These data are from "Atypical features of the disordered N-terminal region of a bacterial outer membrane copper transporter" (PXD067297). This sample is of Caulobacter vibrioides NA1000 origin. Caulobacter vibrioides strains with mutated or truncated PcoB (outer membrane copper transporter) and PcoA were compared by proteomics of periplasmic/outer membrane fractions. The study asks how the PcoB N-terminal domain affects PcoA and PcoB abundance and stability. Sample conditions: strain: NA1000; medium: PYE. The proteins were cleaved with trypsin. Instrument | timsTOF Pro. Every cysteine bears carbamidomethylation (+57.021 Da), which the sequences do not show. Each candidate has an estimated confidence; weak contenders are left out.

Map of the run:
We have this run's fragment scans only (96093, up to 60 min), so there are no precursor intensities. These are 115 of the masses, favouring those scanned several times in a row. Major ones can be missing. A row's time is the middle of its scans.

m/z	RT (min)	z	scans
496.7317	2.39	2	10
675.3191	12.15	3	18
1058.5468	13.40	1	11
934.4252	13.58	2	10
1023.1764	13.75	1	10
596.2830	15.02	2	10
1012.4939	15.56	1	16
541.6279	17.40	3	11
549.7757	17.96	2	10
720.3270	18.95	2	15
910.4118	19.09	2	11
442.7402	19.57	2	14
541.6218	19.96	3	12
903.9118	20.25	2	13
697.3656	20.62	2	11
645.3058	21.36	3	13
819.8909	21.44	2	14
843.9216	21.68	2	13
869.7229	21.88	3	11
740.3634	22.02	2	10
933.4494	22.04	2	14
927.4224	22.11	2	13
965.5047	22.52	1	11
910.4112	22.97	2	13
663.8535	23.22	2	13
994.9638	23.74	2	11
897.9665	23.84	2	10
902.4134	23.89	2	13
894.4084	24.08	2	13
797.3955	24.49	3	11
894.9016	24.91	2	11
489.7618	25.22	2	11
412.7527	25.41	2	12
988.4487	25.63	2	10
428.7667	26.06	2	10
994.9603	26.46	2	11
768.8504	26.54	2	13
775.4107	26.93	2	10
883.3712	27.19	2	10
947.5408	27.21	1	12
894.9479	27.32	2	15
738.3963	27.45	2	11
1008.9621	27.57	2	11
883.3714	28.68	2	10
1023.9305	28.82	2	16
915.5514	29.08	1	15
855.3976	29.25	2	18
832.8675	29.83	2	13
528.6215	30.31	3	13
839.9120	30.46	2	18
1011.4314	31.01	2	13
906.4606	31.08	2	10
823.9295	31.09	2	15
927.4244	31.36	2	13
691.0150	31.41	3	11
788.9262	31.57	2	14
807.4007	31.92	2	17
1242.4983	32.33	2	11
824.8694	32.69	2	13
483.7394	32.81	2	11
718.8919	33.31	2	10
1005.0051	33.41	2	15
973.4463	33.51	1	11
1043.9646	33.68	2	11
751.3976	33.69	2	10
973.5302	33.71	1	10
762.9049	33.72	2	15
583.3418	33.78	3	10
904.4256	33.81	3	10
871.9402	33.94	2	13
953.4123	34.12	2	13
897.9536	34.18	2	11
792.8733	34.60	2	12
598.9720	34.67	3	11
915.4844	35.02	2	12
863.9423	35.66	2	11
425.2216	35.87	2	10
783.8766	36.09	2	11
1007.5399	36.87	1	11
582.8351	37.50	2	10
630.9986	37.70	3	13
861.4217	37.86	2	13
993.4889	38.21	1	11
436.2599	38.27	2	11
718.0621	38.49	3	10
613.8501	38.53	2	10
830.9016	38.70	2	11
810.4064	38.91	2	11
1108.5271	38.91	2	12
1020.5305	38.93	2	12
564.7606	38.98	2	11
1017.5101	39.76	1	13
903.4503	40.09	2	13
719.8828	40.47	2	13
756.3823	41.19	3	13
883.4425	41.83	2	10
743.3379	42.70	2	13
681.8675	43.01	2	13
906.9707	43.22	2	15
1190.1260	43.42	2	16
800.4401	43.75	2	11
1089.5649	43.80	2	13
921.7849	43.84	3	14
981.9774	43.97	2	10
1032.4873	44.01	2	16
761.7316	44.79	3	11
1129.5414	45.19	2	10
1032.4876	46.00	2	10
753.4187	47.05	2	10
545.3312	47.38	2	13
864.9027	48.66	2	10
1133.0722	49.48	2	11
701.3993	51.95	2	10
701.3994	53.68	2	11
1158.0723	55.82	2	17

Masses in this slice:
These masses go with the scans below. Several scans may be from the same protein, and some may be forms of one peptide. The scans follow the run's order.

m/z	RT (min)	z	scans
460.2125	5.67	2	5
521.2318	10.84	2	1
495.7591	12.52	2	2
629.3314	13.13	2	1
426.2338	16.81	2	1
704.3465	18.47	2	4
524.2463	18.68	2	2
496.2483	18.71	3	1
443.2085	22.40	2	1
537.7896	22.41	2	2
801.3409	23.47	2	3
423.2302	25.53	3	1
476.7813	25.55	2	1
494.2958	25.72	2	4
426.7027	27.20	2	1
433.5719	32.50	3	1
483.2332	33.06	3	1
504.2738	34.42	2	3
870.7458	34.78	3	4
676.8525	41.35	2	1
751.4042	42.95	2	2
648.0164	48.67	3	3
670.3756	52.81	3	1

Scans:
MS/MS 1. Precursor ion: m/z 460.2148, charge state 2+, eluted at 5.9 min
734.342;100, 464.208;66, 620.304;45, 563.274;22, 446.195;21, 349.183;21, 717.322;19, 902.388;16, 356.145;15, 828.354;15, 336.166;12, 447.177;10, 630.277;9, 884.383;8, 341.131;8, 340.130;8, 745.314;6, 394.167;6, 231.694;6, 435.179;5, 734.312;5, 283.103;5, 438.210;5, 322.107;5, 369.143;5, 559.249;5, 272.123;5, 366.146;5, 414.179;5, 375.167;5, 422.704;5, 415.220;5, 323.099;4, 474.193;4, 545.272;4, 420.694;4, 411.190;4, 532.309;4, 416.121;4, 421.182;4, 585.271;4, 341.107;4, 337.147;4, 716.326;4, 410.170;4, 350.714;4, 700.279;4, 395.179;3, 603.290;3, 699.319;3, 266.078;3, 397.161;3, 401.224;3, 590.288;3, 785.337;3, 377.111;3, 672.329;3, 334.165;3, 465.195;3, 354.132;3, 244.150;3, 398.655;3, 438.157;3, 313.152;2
Candidates, best first: {"GQNGVDSSR": 0.99}
From: LPS-assembly protein LptD (lptD, A0A0H3CA88)
Annotation:
272.123 → int(GVD)
283.103 → b3-17
340.130 → b4-17
349.183 → y3
422.704 → y8-18^2+
438.210 → b5-18
446.195 → y4-18
447.177 → y4-17
464.208 → y4
545.272 → y5-18
563.274 → y5
620.304 → y6
716.326 → y7-18
717.322 → y7-17
734.342 → y7
745.314 → b8

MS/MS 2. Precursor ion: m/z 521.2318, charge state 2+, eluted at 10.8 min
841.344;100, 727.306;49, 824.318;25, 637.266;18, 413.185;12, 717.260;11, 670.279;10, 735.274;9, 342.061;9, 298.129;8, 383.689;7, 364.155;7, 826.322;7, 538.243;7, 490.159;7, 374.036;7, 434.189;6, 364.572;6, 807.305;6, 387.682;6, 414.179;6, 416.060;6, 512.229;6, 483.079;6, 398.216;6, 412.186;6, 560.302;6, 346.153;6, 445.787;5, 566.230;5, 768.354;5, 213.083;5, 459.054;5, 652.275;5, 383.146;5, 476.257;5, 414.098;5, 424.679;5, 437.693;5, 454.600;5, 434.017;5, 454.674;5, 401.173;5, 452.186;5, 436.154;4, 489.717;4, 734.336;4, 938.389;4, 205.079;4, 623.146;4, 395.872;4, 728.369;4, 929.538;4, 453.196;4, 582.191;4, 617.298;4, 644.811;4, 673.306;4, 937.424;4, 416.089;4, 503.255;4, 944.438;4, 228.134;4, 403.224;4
Candidates, best first: {"SLNGGAEHADA": 0.99}
From: Transcriptional regulator of stalk biogenesis staR (staR, A0A0H3C9J9)
Annotation:
205.079 → y2
228.134 → int(LN)
298.129 → y6-18^2+
364.155 → y8^2+
412.186 → b5-17
413.185 → y4
512.229 → p-18^2+
652.275 → y7-18
670.279 → y7
727.306 → y8
824.318 → y9-17
841.344 → y9

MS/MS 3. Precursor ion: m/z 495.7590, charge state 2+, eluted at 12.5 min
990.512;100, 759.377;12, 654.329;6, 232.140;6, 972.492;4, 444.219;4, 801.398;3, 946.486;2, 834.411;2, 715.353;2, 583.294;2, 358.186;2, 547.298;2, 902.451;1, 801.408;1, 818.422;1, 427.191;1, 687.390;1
Candidates, best first: {"ATFARPDGR": 0.90}
From: LPS-assembly protein LptD (lptD, A0A0H3CA88)
Annotation:
232.140 → y2
427.191 → y4-17
444.219 → y4
547.298 → b5
583.294 → y5-17
654.329 → y6-17
759.377 → b7
801.398 → y7-17
818.422 → y7
902.451 → y8-17
990.512 → p

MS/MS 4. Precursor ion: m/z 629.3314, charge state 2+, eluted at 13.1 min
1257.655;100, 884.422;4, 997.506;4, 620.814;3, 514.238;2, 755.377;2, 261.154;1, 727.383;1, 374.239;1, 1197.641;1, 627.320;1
Candidates, best first: {"RNENIQELNK": 0.90}
From: LPS-assembly protein LptD (lptD, A0A0H3CA88)
Annotation:
261.154 → y2
374.239 → y3
514.238 → b4
620.814 → p-17^2+
627.320 → b5
727.383 → a6
755.377 → b6
884.422 → b7
997.506 → b8
1257.655 → p

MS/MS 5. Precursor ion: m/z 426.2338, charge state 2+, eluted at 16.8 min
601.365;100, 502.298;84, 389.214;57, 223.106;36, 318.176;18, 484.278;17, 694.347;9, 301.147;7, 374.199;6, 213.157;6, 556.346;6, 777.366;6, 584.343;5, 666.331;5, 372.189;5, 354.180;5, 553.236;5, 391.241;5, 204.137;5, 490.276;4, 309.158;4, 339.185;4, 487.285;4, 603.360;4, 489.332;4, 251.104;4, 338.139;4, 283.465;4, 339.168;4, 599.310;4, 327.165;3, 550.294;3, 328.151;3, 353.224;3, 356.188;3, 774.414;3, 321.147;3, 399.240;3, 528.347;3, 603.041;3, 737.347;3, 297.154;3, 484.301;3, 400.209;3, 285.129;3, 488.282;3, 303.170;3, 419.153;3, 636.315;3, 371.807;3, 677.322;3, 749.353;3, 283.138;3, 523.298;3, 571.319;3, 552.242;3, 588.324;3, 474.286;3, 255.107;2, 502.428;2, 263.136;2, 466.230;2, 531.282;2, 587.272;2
Candidates, best first: {"SYVLANGK": 0.99}
From: LPS-assembly protein LptD (lptD, A0A0H3CA88)
Annotation:
204.137 → y2
223.106 → a2
251.104 → b2
263.136 → int(YV)
301.147 → y3-17
318.176 → y3
372.189 → y4-17
374.199 → y7-17^2+
389.214 → y4
502.298 → y5
584.343 → y6-17
601.365 → y6

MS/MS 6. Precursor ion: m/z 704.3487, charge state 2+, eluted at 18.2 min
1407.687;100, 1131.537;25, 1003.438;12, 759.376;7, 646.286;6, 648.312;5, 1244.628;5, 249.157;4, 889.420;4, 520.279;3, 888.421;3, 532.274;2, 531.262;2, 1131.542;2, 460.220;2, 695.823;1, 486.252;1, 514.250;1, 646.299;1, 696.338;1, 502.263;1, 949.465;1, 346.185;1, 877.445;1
Candidates, best first: {"YLKDELDANGNR": 0.99}
From: LPS-assembly protein LptD (lptD, A0A0H3CA88)
Annotation:
249.157 → a2
346.185 → y3
460.220 → y4
502.263 → b4-18
520.279 → b4
531.262 → y5
646.286 → y6
695.823 → p-17^2+
759.376 → y7
877.445 → b7
888.421 → y8
1003.438 → y9
1131.537 → y10
1244.628 → y11
1407.687 → p

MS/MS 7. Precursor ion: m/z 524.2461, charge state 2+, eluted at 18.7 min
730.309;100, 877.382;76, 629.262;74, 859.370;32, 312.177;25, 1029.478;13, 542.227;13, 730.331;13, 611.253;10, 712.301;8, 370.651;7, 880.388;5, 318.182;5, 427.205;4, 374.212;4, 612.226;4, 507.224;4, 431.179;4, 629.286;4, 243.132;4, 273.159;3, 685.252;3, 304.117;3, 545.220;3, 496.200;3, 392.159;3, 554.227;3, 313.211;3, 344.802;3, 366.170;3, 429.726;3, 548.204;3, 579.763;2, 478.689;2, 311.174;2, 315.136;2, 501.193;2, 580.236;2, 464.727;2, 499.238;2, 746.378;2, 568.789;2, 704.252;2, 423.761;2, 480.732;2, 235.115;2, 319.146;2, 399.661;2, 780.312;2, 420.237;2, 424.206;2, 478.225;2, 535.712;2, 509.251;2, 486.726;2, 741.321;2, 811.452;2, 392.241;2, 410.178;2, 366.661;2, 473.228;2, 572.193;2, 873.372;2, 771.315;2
Candidates, best first: {"GLFTSDDHR": 0.99}
From: LPS-assembly protein LptD (lptD, A0A0H3CA88)
Annotation:
312.177 → y2
315.136 → y5^2+
318.182 → b3
410.178 → y3-17
427.205 → y3
486.726 → y8-18^2+
542.227 → y4
611.253 → y5-18
629.262 → y5
712.301 → y6-18
730.309 → y6
859.370 → y7-18
873.372 → b8
877.382 → y7

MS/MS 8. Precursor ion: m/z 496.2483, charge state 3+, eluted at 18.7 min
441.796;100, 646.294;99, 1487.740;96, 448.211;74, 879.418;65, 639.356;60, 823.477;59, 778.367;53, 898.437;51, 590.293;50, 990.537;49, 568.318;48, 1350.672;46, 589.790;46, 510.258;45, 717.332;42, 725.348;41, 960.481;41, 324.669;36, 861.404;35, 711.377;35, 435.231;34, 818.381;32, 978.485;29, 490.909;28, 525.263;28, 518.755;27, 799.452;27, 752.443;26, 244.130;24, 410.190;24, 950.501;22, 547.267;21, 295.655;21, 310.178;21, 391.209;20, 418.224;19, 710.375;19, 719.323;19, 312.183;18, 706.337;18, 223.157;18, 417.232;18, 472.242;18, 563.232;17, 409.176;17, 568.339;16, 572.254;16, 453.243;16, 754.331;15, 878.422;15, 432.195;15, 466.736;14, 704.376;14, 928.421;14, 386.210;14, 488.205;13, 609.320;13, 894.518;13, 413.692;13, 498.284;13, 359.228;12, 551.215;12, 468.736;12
Candidates, best first: not identified
Part of the spectrum fits: HLTTHGMTVAEYK, charge 3, m/z 496.58; its peaks: y2 310.178, b4 453.243, y4 510.258, y6 710.375, b7 778.367, b8 879.418, y8 898.437, b9 978.485, y12 1350.672

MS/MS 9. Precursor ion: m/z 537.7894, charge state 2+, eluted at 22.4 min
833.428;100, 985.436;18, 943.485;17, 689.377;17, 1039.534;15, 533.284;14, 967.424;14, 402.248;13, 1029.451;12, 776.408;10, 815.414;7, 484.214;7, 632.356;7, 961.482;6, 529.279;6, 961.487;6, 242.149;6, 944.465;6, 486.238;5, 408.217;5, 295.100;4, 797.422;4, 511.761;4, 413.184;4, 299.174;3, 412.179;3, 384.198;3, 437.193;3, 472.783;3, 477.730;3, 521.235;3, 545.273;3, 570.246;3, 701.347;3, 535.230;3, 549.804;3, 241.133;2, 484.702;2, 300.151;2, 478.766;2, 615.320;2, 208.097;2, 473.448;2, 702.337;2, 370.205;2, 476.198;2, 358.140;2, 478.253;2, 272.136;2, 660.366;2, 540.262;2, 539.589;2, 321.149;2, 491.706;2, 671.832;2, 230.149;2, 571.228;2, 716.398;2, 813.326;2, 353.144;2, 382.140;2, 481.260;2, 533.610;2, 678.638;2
Candidates, best first: {"LQGSGVMLNR": 0.99}
From: LPS-assembly protein LptD (lptD, A0A0H3CA88)
Annotation:
242.149 → b2
272.136 → y2-17
299.174 → b3
402.248 → y3
408.217 → y8-18^2+
529.279 → p-17^2+
533.284 → y4
615.320 → y5-17
632.356 → y5
689.377 → y6
776.408 → y7
815.414 → y8-18
833.428 → y8
943.485 → y9-18
944.465 → y9-17
961.487 → y9

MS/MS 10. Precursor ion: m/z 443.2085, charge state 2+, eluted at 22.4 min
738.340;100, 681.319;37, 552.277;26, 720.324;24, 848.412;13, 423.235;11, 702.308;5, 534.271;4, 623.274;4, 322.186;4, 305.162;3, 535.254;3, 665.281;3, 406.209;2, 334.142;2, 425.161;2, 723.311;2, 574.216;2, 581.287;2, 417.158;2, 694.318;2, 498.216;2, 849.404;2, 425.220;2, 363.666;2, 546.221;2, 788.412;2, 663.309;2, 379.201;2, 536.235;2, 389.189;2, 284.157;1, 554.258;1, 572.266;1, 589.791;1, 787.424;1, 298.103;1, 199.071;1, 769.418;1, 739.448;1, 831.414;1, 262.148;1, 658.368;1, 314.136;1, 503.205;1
Candidates, best first: {"FGEETFR": 0.99}
From: LPS-assembly protein LptD (lptD, A0A0H3CA88)
Annotation:
305.162 → y2-17
322.186 → y2
334.142 → b3
406.209 → y3-17
417.158 → int(GEET)
423.235 → y3
534.271 → y4-18
535.254 → y4-17
546.221 → b5-18
552.277 → y4
663.309 → y5-18
681.319 → y5
720.324 → y6-18
738.340 → y6

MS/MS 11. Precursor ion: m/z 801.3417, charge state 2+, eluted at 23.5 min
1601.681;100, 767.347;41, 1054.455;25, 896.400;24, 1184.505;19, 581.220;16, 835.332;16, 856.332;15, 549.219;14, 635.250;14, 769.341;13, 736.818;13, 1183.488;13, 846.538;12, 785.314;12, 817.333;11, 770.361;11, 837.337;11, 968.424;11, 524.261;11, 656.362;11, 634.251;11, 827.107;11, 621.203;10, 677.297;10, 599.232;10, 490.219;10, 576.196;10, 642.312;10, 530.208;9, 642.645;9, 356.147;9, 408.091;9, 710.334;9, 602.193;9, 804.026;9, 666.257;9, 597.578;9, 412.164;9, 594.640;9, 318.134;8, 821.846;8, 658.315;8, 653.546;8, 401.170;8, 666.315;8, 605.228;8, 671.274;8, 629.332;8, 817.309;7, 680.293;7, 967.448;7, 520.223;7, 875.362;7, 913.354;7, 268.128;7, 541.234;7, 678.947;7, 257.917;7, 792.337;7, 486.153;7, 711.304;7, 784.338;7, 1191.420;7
Candidates, best first: {"ETTSESAEGGEMFAR": 0.99}
From: Transcriptional regulator of stalk biogenesis staR (staR, A0A0H3C9J9)
Annotation:
401.170 → b4-18
524.261 → y4
530.208 → b5-18
635.250 → b6
677.297 → y13-18^2+
710.334 → y6
736.818 → y14^2+
767.347 → y7
792.337 → p-18^2+
817.333 → b8-18
835.332 → b8
896.400 → y8
967.448 → y9
1054.455 → y10
1183.488 → y11

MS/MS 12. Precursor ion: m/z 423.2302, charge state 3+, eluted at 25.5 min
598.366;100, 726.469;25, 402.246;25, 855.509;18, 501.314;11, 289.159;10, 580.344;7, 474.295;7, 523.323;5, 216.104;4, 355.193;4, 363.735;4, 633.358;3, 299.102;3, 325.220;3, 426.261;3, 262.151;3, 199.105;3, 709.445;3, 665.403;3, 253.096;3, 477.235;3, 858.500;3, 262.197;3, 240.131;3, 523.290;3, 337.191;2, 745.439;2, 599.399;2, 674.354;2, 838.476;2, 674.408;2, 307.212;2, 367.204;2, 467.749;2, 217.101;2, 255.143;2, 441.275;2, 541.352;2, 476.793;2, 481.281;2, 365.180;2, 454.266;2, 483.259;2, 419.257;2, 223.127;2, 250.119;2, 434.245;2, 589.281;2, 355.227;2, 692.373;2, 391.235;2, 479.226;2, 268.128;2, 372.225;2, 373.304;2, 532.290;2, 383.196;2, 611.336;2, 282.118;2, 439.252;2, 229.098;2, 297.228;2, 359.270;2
Candidates, best first: {"WEPEKPVLGGR": 0.99}
From: LPS-assembly protein LptD (lptD, A0A0H3CA88)
Annotation:
289.159 → y3
355.227 → y7-17^2+
363.735 → y7^2+
402.246 → y4
419.257 → y8-18^2+
454.266 → int(EKPV)
501.314 → y5
532.290 → y10-18^2+
598.366 → y6
709.445 → y7-17
726.469 → y7
838.476 → y8-17
855.509 → y8

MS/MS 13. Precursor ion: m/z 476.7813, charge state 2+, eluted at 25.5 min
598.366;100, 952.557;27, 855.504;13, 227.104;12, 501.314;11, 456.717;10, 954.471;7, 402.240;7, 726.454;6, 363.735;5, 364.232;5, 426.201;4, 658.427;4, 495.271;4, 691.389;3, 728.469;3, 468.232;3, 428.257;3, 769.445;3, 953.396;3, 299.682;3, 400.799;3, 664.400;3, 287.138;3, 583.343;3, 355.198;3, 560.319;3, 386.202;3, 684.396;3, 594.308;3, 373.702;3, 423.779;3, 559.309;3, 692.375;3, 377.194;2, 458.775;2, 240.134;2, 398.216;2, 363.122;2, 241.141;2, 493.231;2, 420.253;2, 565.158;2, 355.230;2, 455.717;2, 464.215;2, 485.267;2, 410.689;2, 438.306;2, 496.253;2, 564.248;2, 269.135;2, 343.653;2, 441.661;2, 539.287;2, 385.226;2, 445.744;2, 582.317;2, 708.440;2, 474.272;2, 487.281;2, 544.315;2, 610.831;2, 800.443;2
Relative to scan 12, the neutral mass is about 315.12 Da lighter. Recurring here: that scan's y4, y5, y6, y7, y7^2+ and y8.
Candidates, best first: {"PEKPVLGGR": 0.99}
From: LPS-assembly protein LptD (lptD, A0A0H3CA88)
Annotation:
227.104 → b2
299.682 → y6^2+
355.198 → b3
363.735 → y7^2+
385.226 → y4-17
402.240 → y4
428.257 → y8^2+
438.306 → int(KPVL)
501.314 → y5
598.366 → y6
664.400 → b6
726.454 → y7
855.504 → y8
952.557 → p

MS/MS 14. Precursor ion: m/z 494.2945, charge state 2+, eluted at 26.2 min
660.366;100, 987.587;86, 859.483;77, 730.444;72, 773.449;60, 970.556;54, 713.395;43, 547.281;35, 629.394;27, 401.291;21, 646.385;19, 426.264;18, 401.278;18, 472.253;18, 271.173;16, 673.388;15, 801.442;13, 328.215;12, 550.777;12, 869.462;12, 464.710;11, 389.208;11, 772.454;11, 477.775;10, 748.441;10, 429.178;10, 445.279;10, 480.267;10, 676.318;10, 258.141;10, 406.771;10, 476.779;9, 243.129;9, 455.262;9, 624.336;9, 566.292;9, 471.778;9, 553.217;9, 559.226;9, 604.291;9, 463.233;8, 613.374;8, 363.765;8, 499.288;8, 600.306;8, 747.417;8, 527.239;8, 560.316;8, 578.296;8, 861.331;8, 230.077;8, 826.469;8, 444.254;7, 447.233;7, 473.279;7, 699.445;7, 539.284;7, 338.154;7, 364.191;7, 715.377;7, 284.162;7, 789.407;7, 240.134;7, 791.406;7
Candidates, best first: {"KETLDLIR": 0.98}
From: Transcriptional regulator of stalk biogenesis staR (staR, A0A0H3C9J9)
Annotation:
240.134 → b2-18
258.141 → b2
271.173 → y2-17
401.291 → y3
499.288 → y4-17
629.394 → y5
730.444 → y6
859.483 → y7

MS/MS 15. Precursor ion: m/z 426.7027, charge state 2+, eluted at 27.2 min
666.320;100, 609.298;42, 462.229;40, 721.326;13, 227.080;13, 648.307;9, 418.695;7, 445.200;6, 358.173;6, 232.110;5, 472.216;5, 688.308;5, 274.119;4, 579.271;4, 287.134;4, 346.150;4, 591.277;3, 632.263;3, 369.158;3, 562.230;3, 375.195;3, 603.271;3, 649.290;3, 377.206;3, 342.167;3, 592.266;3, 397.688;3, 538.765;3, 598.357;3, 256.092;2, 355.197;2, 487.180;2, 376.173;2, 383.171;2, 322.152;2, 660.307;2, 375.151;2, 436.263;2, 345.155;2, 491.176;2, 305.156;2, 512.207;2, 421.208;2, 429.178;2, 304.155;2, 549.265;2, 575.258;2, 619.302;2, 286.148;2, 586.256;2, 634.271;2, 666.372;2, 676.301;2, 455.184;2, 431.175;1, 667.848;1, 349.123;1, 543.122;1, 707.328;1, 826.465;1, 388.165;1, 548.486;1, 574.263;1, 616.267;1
Candidates, best first: {"WGFSAER": 0.99}
From: LPS-assembly protein LptD (lptD, A0A0H3CA88)
Annotation:
286.148 → y2-18
287.134 → y2-17
304.155 → y2
305.156 → y5^2+
358.173 → y3-17
375.195 → y3
445.200 → y4-17
462.229 → y4
591.277 → y5-18
592.266 → y5-17
609.298 → y5
648.307 → y6-18
649.290 → y6-17
666.320 → y6

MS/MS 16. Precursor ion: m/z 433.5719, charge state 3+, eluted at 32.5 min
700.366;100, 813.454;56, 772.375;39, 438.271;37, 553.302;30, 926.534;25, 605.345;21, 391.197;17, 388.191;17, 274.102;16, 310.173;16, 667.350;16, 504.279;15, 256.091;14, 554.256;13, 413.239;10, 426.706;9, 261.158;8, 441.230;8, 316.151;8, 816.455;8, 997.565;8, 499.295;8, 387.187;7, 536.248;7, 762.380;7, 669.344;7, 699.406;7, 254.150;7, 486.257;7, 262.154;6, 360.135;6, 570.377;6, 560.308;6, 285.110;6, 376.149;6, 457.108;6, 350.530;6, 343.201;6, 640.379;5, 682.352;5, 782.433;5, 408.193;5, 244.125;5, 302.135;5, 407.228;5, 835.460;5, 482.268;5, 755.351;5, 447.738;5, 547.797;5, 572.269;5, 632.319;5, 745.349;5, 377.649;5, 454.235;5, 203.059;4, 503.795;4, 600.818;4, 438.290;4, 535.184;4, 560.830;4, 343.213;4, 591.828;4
Candidates, best first: {"VSDALLFDKYK": 0.99}
From: LPS-assembly protein LptD (lptD, A0A0H3CA88)
Annotation:
256.091 → int(SDA-18)
261.158 → int(LF)
274.102 → int(SDA)
302.135 → b3
310.173 → y2
387.187 → int(SDAL)
391.197 → int(FDK)
407.228 → y6^2+
413.239 → int(DALL)
438.271 → y3
486.257 → b5
499.295 → y8^2+
504.279 → int(LFDK)
547.797 → y9-18^2+
553.302 → y4
682.352 → y5-18
700.366 → y5
813.454 → y6
926.534 → y7
997.565 → y8

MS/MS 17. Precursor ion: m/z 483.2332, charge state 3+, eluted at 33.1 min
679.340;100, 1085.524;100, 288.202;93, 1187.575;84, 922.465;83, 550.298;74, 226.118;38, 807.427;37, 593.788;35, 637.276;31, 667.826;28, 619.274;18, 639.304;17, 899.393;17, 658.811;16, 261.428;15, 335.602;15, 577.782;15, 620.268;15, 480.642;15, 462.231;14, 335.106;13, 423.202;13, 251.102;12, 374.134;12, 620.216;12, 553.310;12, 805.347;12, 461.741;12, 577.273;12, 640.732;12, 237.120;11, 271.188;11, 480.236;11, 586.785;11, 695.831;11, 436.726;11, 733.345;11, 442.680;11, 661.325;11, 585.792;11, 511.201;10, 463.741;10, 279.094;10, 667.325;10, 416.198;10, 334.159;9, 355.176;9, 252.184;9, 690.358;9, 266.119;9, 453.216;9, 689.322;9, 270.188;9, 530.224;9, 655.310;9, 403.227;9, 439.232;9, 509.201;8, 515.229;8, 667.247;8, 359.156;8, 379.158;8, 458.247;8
Candidates, best first: {"GGFTYDKEFDIR": 0.99}
From: LPS-assembly protein LptD (lptD, A0A0H3CA88)
Annotation:
288.202 → y2
403.227 → y3
453.216 → y7-17^2+
461.741 → y7^2+
550.298 → y4
593.788 → y9^2+
658.811 → y10-17^2+
661.325 → y5-18
667.325 → y10^2+
679.340 → y5
695.831 → y11^2+
807.427 → y6
922.465 → y7
1085.524 → y8

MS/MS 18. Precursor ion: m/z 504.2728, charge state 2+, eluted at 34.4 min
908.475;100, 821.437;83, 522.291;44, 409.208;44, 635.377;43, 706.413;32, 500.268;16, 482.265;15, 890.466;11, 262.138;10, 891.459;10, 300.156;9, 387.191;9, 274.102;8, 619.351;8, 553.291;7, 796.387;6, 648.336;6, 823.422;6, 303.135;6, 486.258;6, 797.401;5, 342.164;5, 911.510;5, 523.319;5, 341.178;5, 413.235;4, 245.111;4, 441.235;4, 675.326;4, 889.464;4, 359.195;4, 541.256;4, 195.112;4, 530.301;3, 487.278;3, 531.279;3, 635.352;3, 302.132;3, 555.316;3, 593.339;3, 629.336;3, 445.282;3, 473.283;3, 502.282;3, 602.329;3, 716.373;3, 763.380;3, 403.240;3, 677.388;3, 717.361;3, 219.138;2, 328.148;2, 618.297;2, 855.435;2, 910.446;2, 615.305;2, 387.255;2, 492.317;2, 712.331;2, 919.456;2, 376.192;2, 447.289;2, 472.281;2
Compared with scan 16, the neutral mass is about 291.16 Da lighter. The peaks in common include that scan's b3 and b5. Moved by the same mass: that scan's y4 to 262.138 (y2 here), y5 to 409.208 (y3 here), y6 to 522.291 (y4 here), y7 to 635.377 (y5 here), y8 to 706.413 (y6 here).
Candidates, best first: {"VSDALLFDK": 0.99}
From: LPS-assembly protein LptD (lptD, A0A0H3CA88)
Annotation:
245.111 → y2-17
262.138 → y2
274.102 → int(SDA)
300.156 → int(DAL)
302.132 → b3
409.208 → y3
445.282 → int(ALLF)
486.258 → b5
522.291 → y4
635.377 → y5
706.413 → y6
821.437 → y7
890.466 → y8-18
891.459 → y8-17
908.475 → y8

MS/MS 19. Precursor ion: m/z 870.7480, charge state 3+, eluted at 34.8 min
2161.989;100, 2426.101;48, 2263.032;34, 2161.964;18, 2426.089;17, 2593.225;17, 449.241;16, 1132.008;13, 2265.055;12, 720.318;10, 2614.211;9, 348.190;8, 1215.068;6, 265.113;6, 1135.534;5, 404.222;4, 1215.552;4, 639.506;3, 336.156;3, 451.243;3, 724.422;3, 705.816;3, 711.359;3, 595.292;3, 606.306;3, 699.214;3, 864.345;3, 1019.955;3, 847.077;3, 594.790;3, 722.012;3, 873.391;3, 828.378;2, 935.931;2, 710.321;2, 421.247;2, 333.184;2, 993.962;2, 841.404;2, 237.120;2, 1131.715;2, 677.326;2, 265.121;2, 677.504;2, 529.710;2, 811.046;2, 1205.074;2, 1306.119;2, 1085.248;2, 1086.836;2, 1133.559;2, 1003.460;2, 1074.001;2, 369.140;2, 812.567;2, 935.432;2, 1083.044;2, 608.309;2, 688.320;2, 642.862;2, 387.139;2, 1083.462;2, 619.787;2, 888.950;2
Candidates, best first: {"AIYTPCEVCAEKPTPTWSVSADK": 0.60, "none of these": 0.40}
From: LPS-assembly protein LptD (lptD, A0A0H3CA88), if the peptide is right
Annotation:
348.190 → b3
449.241 → b4
594.790 → y11^2+
595.292 → y11^2+ iso1
606.306 → y6
688.320 → b6-18
993.962 → b17-18^2+
1132.008 → y20^2+
2161.989 → y19
2263.032 → y20
2426.101 → y21

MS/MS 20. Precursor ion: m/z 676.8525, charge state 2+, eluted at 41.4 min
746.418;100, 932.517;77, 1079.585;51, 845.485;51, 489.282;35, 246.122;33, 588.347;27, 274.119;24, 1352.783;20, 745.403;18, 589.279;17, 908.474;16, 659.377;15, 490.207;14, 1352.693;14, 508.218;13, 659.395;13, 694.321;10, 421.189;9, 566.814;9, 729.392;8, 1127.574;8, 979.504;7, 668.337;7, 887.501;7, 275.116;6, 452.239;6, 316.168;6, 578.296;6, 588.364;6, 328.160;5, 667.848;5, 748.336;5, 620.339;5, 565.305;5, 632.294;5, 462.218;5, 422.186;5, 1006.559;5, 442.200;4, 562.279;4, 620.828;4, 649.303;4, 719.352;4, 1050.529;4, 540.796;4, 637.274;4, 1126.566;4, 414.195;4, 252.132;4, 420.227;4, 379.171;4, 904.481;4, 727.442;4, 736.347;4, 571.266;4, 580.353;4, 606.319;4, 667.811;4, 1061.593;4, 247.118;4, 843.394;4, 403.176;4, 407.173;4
Candidates, best first: {"SWFSVSAVSVQR": 0.99}
From: LPS-assembly protein LptD (lptD, A0A0H3CA88)
Annotation:
246.122 → a2
274.119 → b2
403.176 → b3-18
421.189 → b3
489.282 → y4
490.207 → b4-18
508.218 → b4
588.347 → y5
589.279 → b5-18
667.848 → p-18^2+
668.337 → p-17^2+
694.321 → b6
729.392 → y7-17
746.418 → y7
845.485 → y8
932.517 → y9
1050.529 → b10
1079.585 → y10
1352.693 → p

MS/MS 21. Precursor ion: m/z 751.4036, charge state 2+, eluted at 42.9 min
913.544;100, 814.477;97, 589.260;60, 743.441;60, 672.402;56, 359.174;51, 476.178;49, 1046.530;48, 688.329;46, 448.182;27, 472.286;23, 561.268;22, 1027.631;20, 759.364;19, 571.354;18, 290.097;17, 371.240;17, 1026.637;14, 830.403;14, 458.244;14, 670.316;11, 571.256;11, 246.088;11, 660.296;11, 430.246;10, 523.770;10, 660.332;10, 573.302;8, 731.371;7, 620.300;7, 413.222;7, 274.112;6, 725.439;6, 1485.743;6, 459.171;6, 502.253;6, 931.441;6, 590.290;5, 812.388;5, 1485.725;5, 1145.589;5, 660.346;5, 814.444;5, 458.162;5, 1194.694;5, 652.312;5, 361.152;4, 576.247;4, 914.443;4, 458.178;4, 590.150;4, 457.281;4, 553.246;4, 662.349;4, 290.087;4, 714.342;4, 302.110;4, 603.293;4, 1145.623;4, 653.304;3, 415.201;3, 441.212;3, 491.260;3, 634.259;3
Candidates, best first: {"SSDWIVAATVTPVR": 0.99}
From: LPS-assembly protein LptD (lptD, A0A0H3CA88)
Annotation:
290.097 → b3
371.240 → y3
448.182 → a4
457.281 → y9^2+
458.162 → b4-18
472.286 → y4
476.178 → b4
561.268 → a5
571.256 → b5-18
571.354 → y5
589.260 → b5
660.332 → a6
670.316 → b6-18
672.402 → y6
688.329 → b6
731.371 → a7
743.441 → y7
759.364 → b7
812.388 → b8-18
814.477 → y8
830.403 → b8
913.544 → y9
931.441 → b9
1026.637 → y10
1194.694 → y11-18

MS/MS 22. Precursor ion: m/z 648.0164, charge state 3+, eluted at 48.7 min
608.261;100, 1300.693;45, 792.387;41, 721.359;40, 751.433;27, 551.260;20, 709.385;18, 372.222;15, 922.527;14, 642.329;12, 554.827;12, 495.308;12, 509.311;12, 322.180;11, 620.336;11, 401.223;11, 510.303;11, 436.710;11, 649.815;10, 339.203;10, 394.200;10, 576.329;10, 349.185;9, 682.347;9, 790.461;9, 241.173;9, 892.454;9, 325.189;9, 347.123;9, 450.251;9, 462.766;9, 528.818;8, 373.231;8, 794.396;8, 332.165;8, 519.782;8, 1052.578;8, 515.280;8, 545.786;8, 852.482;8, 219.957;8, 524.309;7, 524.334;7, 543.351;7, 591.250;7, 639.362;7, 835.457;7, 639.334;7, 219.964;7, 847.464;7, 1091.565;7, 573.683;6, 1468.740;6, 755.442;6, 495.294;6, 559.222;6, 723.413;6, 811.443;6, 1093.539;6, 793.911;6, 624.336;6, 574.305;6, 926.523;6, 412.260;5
Candidates, best first: {"GGSVVLEPLAQVALGSDSSR": 0.90}
From: LPS-assembly protein LptD (lptD, A0A0H3CA88)
Annotation:
332.165 → y3-17
347.123 → int(GSDS)
349.185 → y3
412.260 → int(LAQV)
495.294 → b6-18
509.311 → int(PLAQV)
545.786 → y11^2+
591.250 → y6-17
608.261 → y6
624.336 → b7-18
642.329 → p-17^3+
721.359 → y7
792.387 → y8
852.482 → b9
1300.693 → y13

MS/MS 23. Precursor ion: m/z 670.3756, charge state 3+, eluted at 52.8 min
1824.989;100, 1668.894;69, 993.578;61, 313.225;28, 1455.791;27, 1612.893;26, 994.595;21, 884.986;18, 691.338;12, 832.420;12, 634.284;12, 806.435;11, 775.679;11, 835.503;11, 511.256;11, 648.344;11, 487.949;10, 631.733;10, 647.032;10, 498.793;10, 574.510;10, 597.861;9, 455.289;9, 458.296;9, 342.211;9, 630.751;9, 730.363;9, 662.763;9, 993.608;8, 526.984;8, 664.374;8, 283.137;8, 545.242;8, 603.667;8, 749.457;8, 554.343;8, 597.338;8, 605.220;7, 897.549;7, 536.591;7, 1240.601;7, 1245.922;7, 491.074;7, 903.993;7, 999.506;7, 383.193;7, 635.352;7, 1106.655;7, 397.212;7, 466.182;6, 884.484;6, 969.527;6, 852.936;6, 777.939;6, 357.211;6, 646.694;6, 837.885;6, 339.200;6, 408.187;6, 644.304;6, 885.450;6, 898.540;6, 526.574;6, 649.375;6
Candidates, best first: {"ALGVGGVDFSLPFYKPLTK": 0.99}
From: LPS-assembly protein LptD (lptD, A0A0H3CA88)
Annotation:
458.296 → y4
646.694 → y18^3+
647.032 → y18^3+ iso1
664.374 → p-18^3+
749.457 → y6
777.939 → y13^2+
806.435 → y14^2+
884.484 → y16^2+
885.450 → b10-18
903.993 → y17-18^2+
969.527 → y18^2+
993.578 → y8
1106.655 → y9
1455.791 → y12
1668.894 → y15
1824.989 → y17

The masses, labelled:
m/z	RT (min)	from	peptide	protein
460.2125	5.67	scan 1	GQNGVDSSR	lptD
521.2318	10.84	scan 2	SLNGGAEHADA	staR
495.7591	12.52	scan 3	ATFARPDGR	lptD
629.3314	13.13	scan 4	RNENIQELNK	lptD
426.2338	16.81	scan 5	SYVLANGK	lptD
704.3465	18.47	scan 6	YLKDELDANGNR	lptD
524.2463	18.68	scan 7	GLFTSDDHR	lptD
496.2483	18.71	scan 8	not assigned	-
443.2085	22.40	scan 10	FGEETFR	lptD
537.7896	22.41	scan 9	LQGSGVMLNR	lptD
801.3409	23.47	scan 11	ETTSESAEGGEMFAR	staR
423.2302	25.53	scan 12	WEPEKPVLGGR	lptD
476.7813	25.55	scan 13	PEKPVLGGR	lptD
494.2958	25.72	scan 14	KETLDLIR	staR
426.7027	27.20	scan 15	WGFSAER	lptD
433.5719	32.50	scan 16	VSDALLFDKYK	lptD
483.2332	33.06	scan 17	GGFTYDKEFDIR	lptD
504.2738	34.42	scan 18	VSDALLFDK	lptD
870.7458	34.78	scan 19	AIYTPCEVCAEKPTPTWSVSADK (uncertain)	lptD, if the peptide is right
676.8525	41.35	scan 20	SWFSVSAVSVQR	lptD
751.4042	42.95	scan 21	SSDWIVAATVTPVR	lptD
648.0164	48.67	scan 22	GGSVVLEPLAQVALGSDSSR	lptD
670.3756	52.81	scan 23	ALGVGGVDFSLPFYKPLTK	lptD

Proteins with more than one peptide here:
- Scans 1, 3, 4, 5, 6, 7, 9, 10, 12, 13, 15, 16, 17, 18, 20, 21, 22 and 23: 18 peptides of LPS-assembly protein LptD (lptD, A0A0H3CA88). These scans cover residues 167-176, 302-313, 317-331, 340-357, 366-374, 388-399, 431-441, 444-453, 470-478, 532-570, 623-631, 659-672 and 709-720 of its 809 residues. Scan 19 may belong here too.
- Scans 2, 11 and 14: 3 peptides of Transcriptional regulator of stalk biogenesis staR (staR, A0A0H3C9J9). These scans cover residues 80-102 and 121-131 of its 131 residues.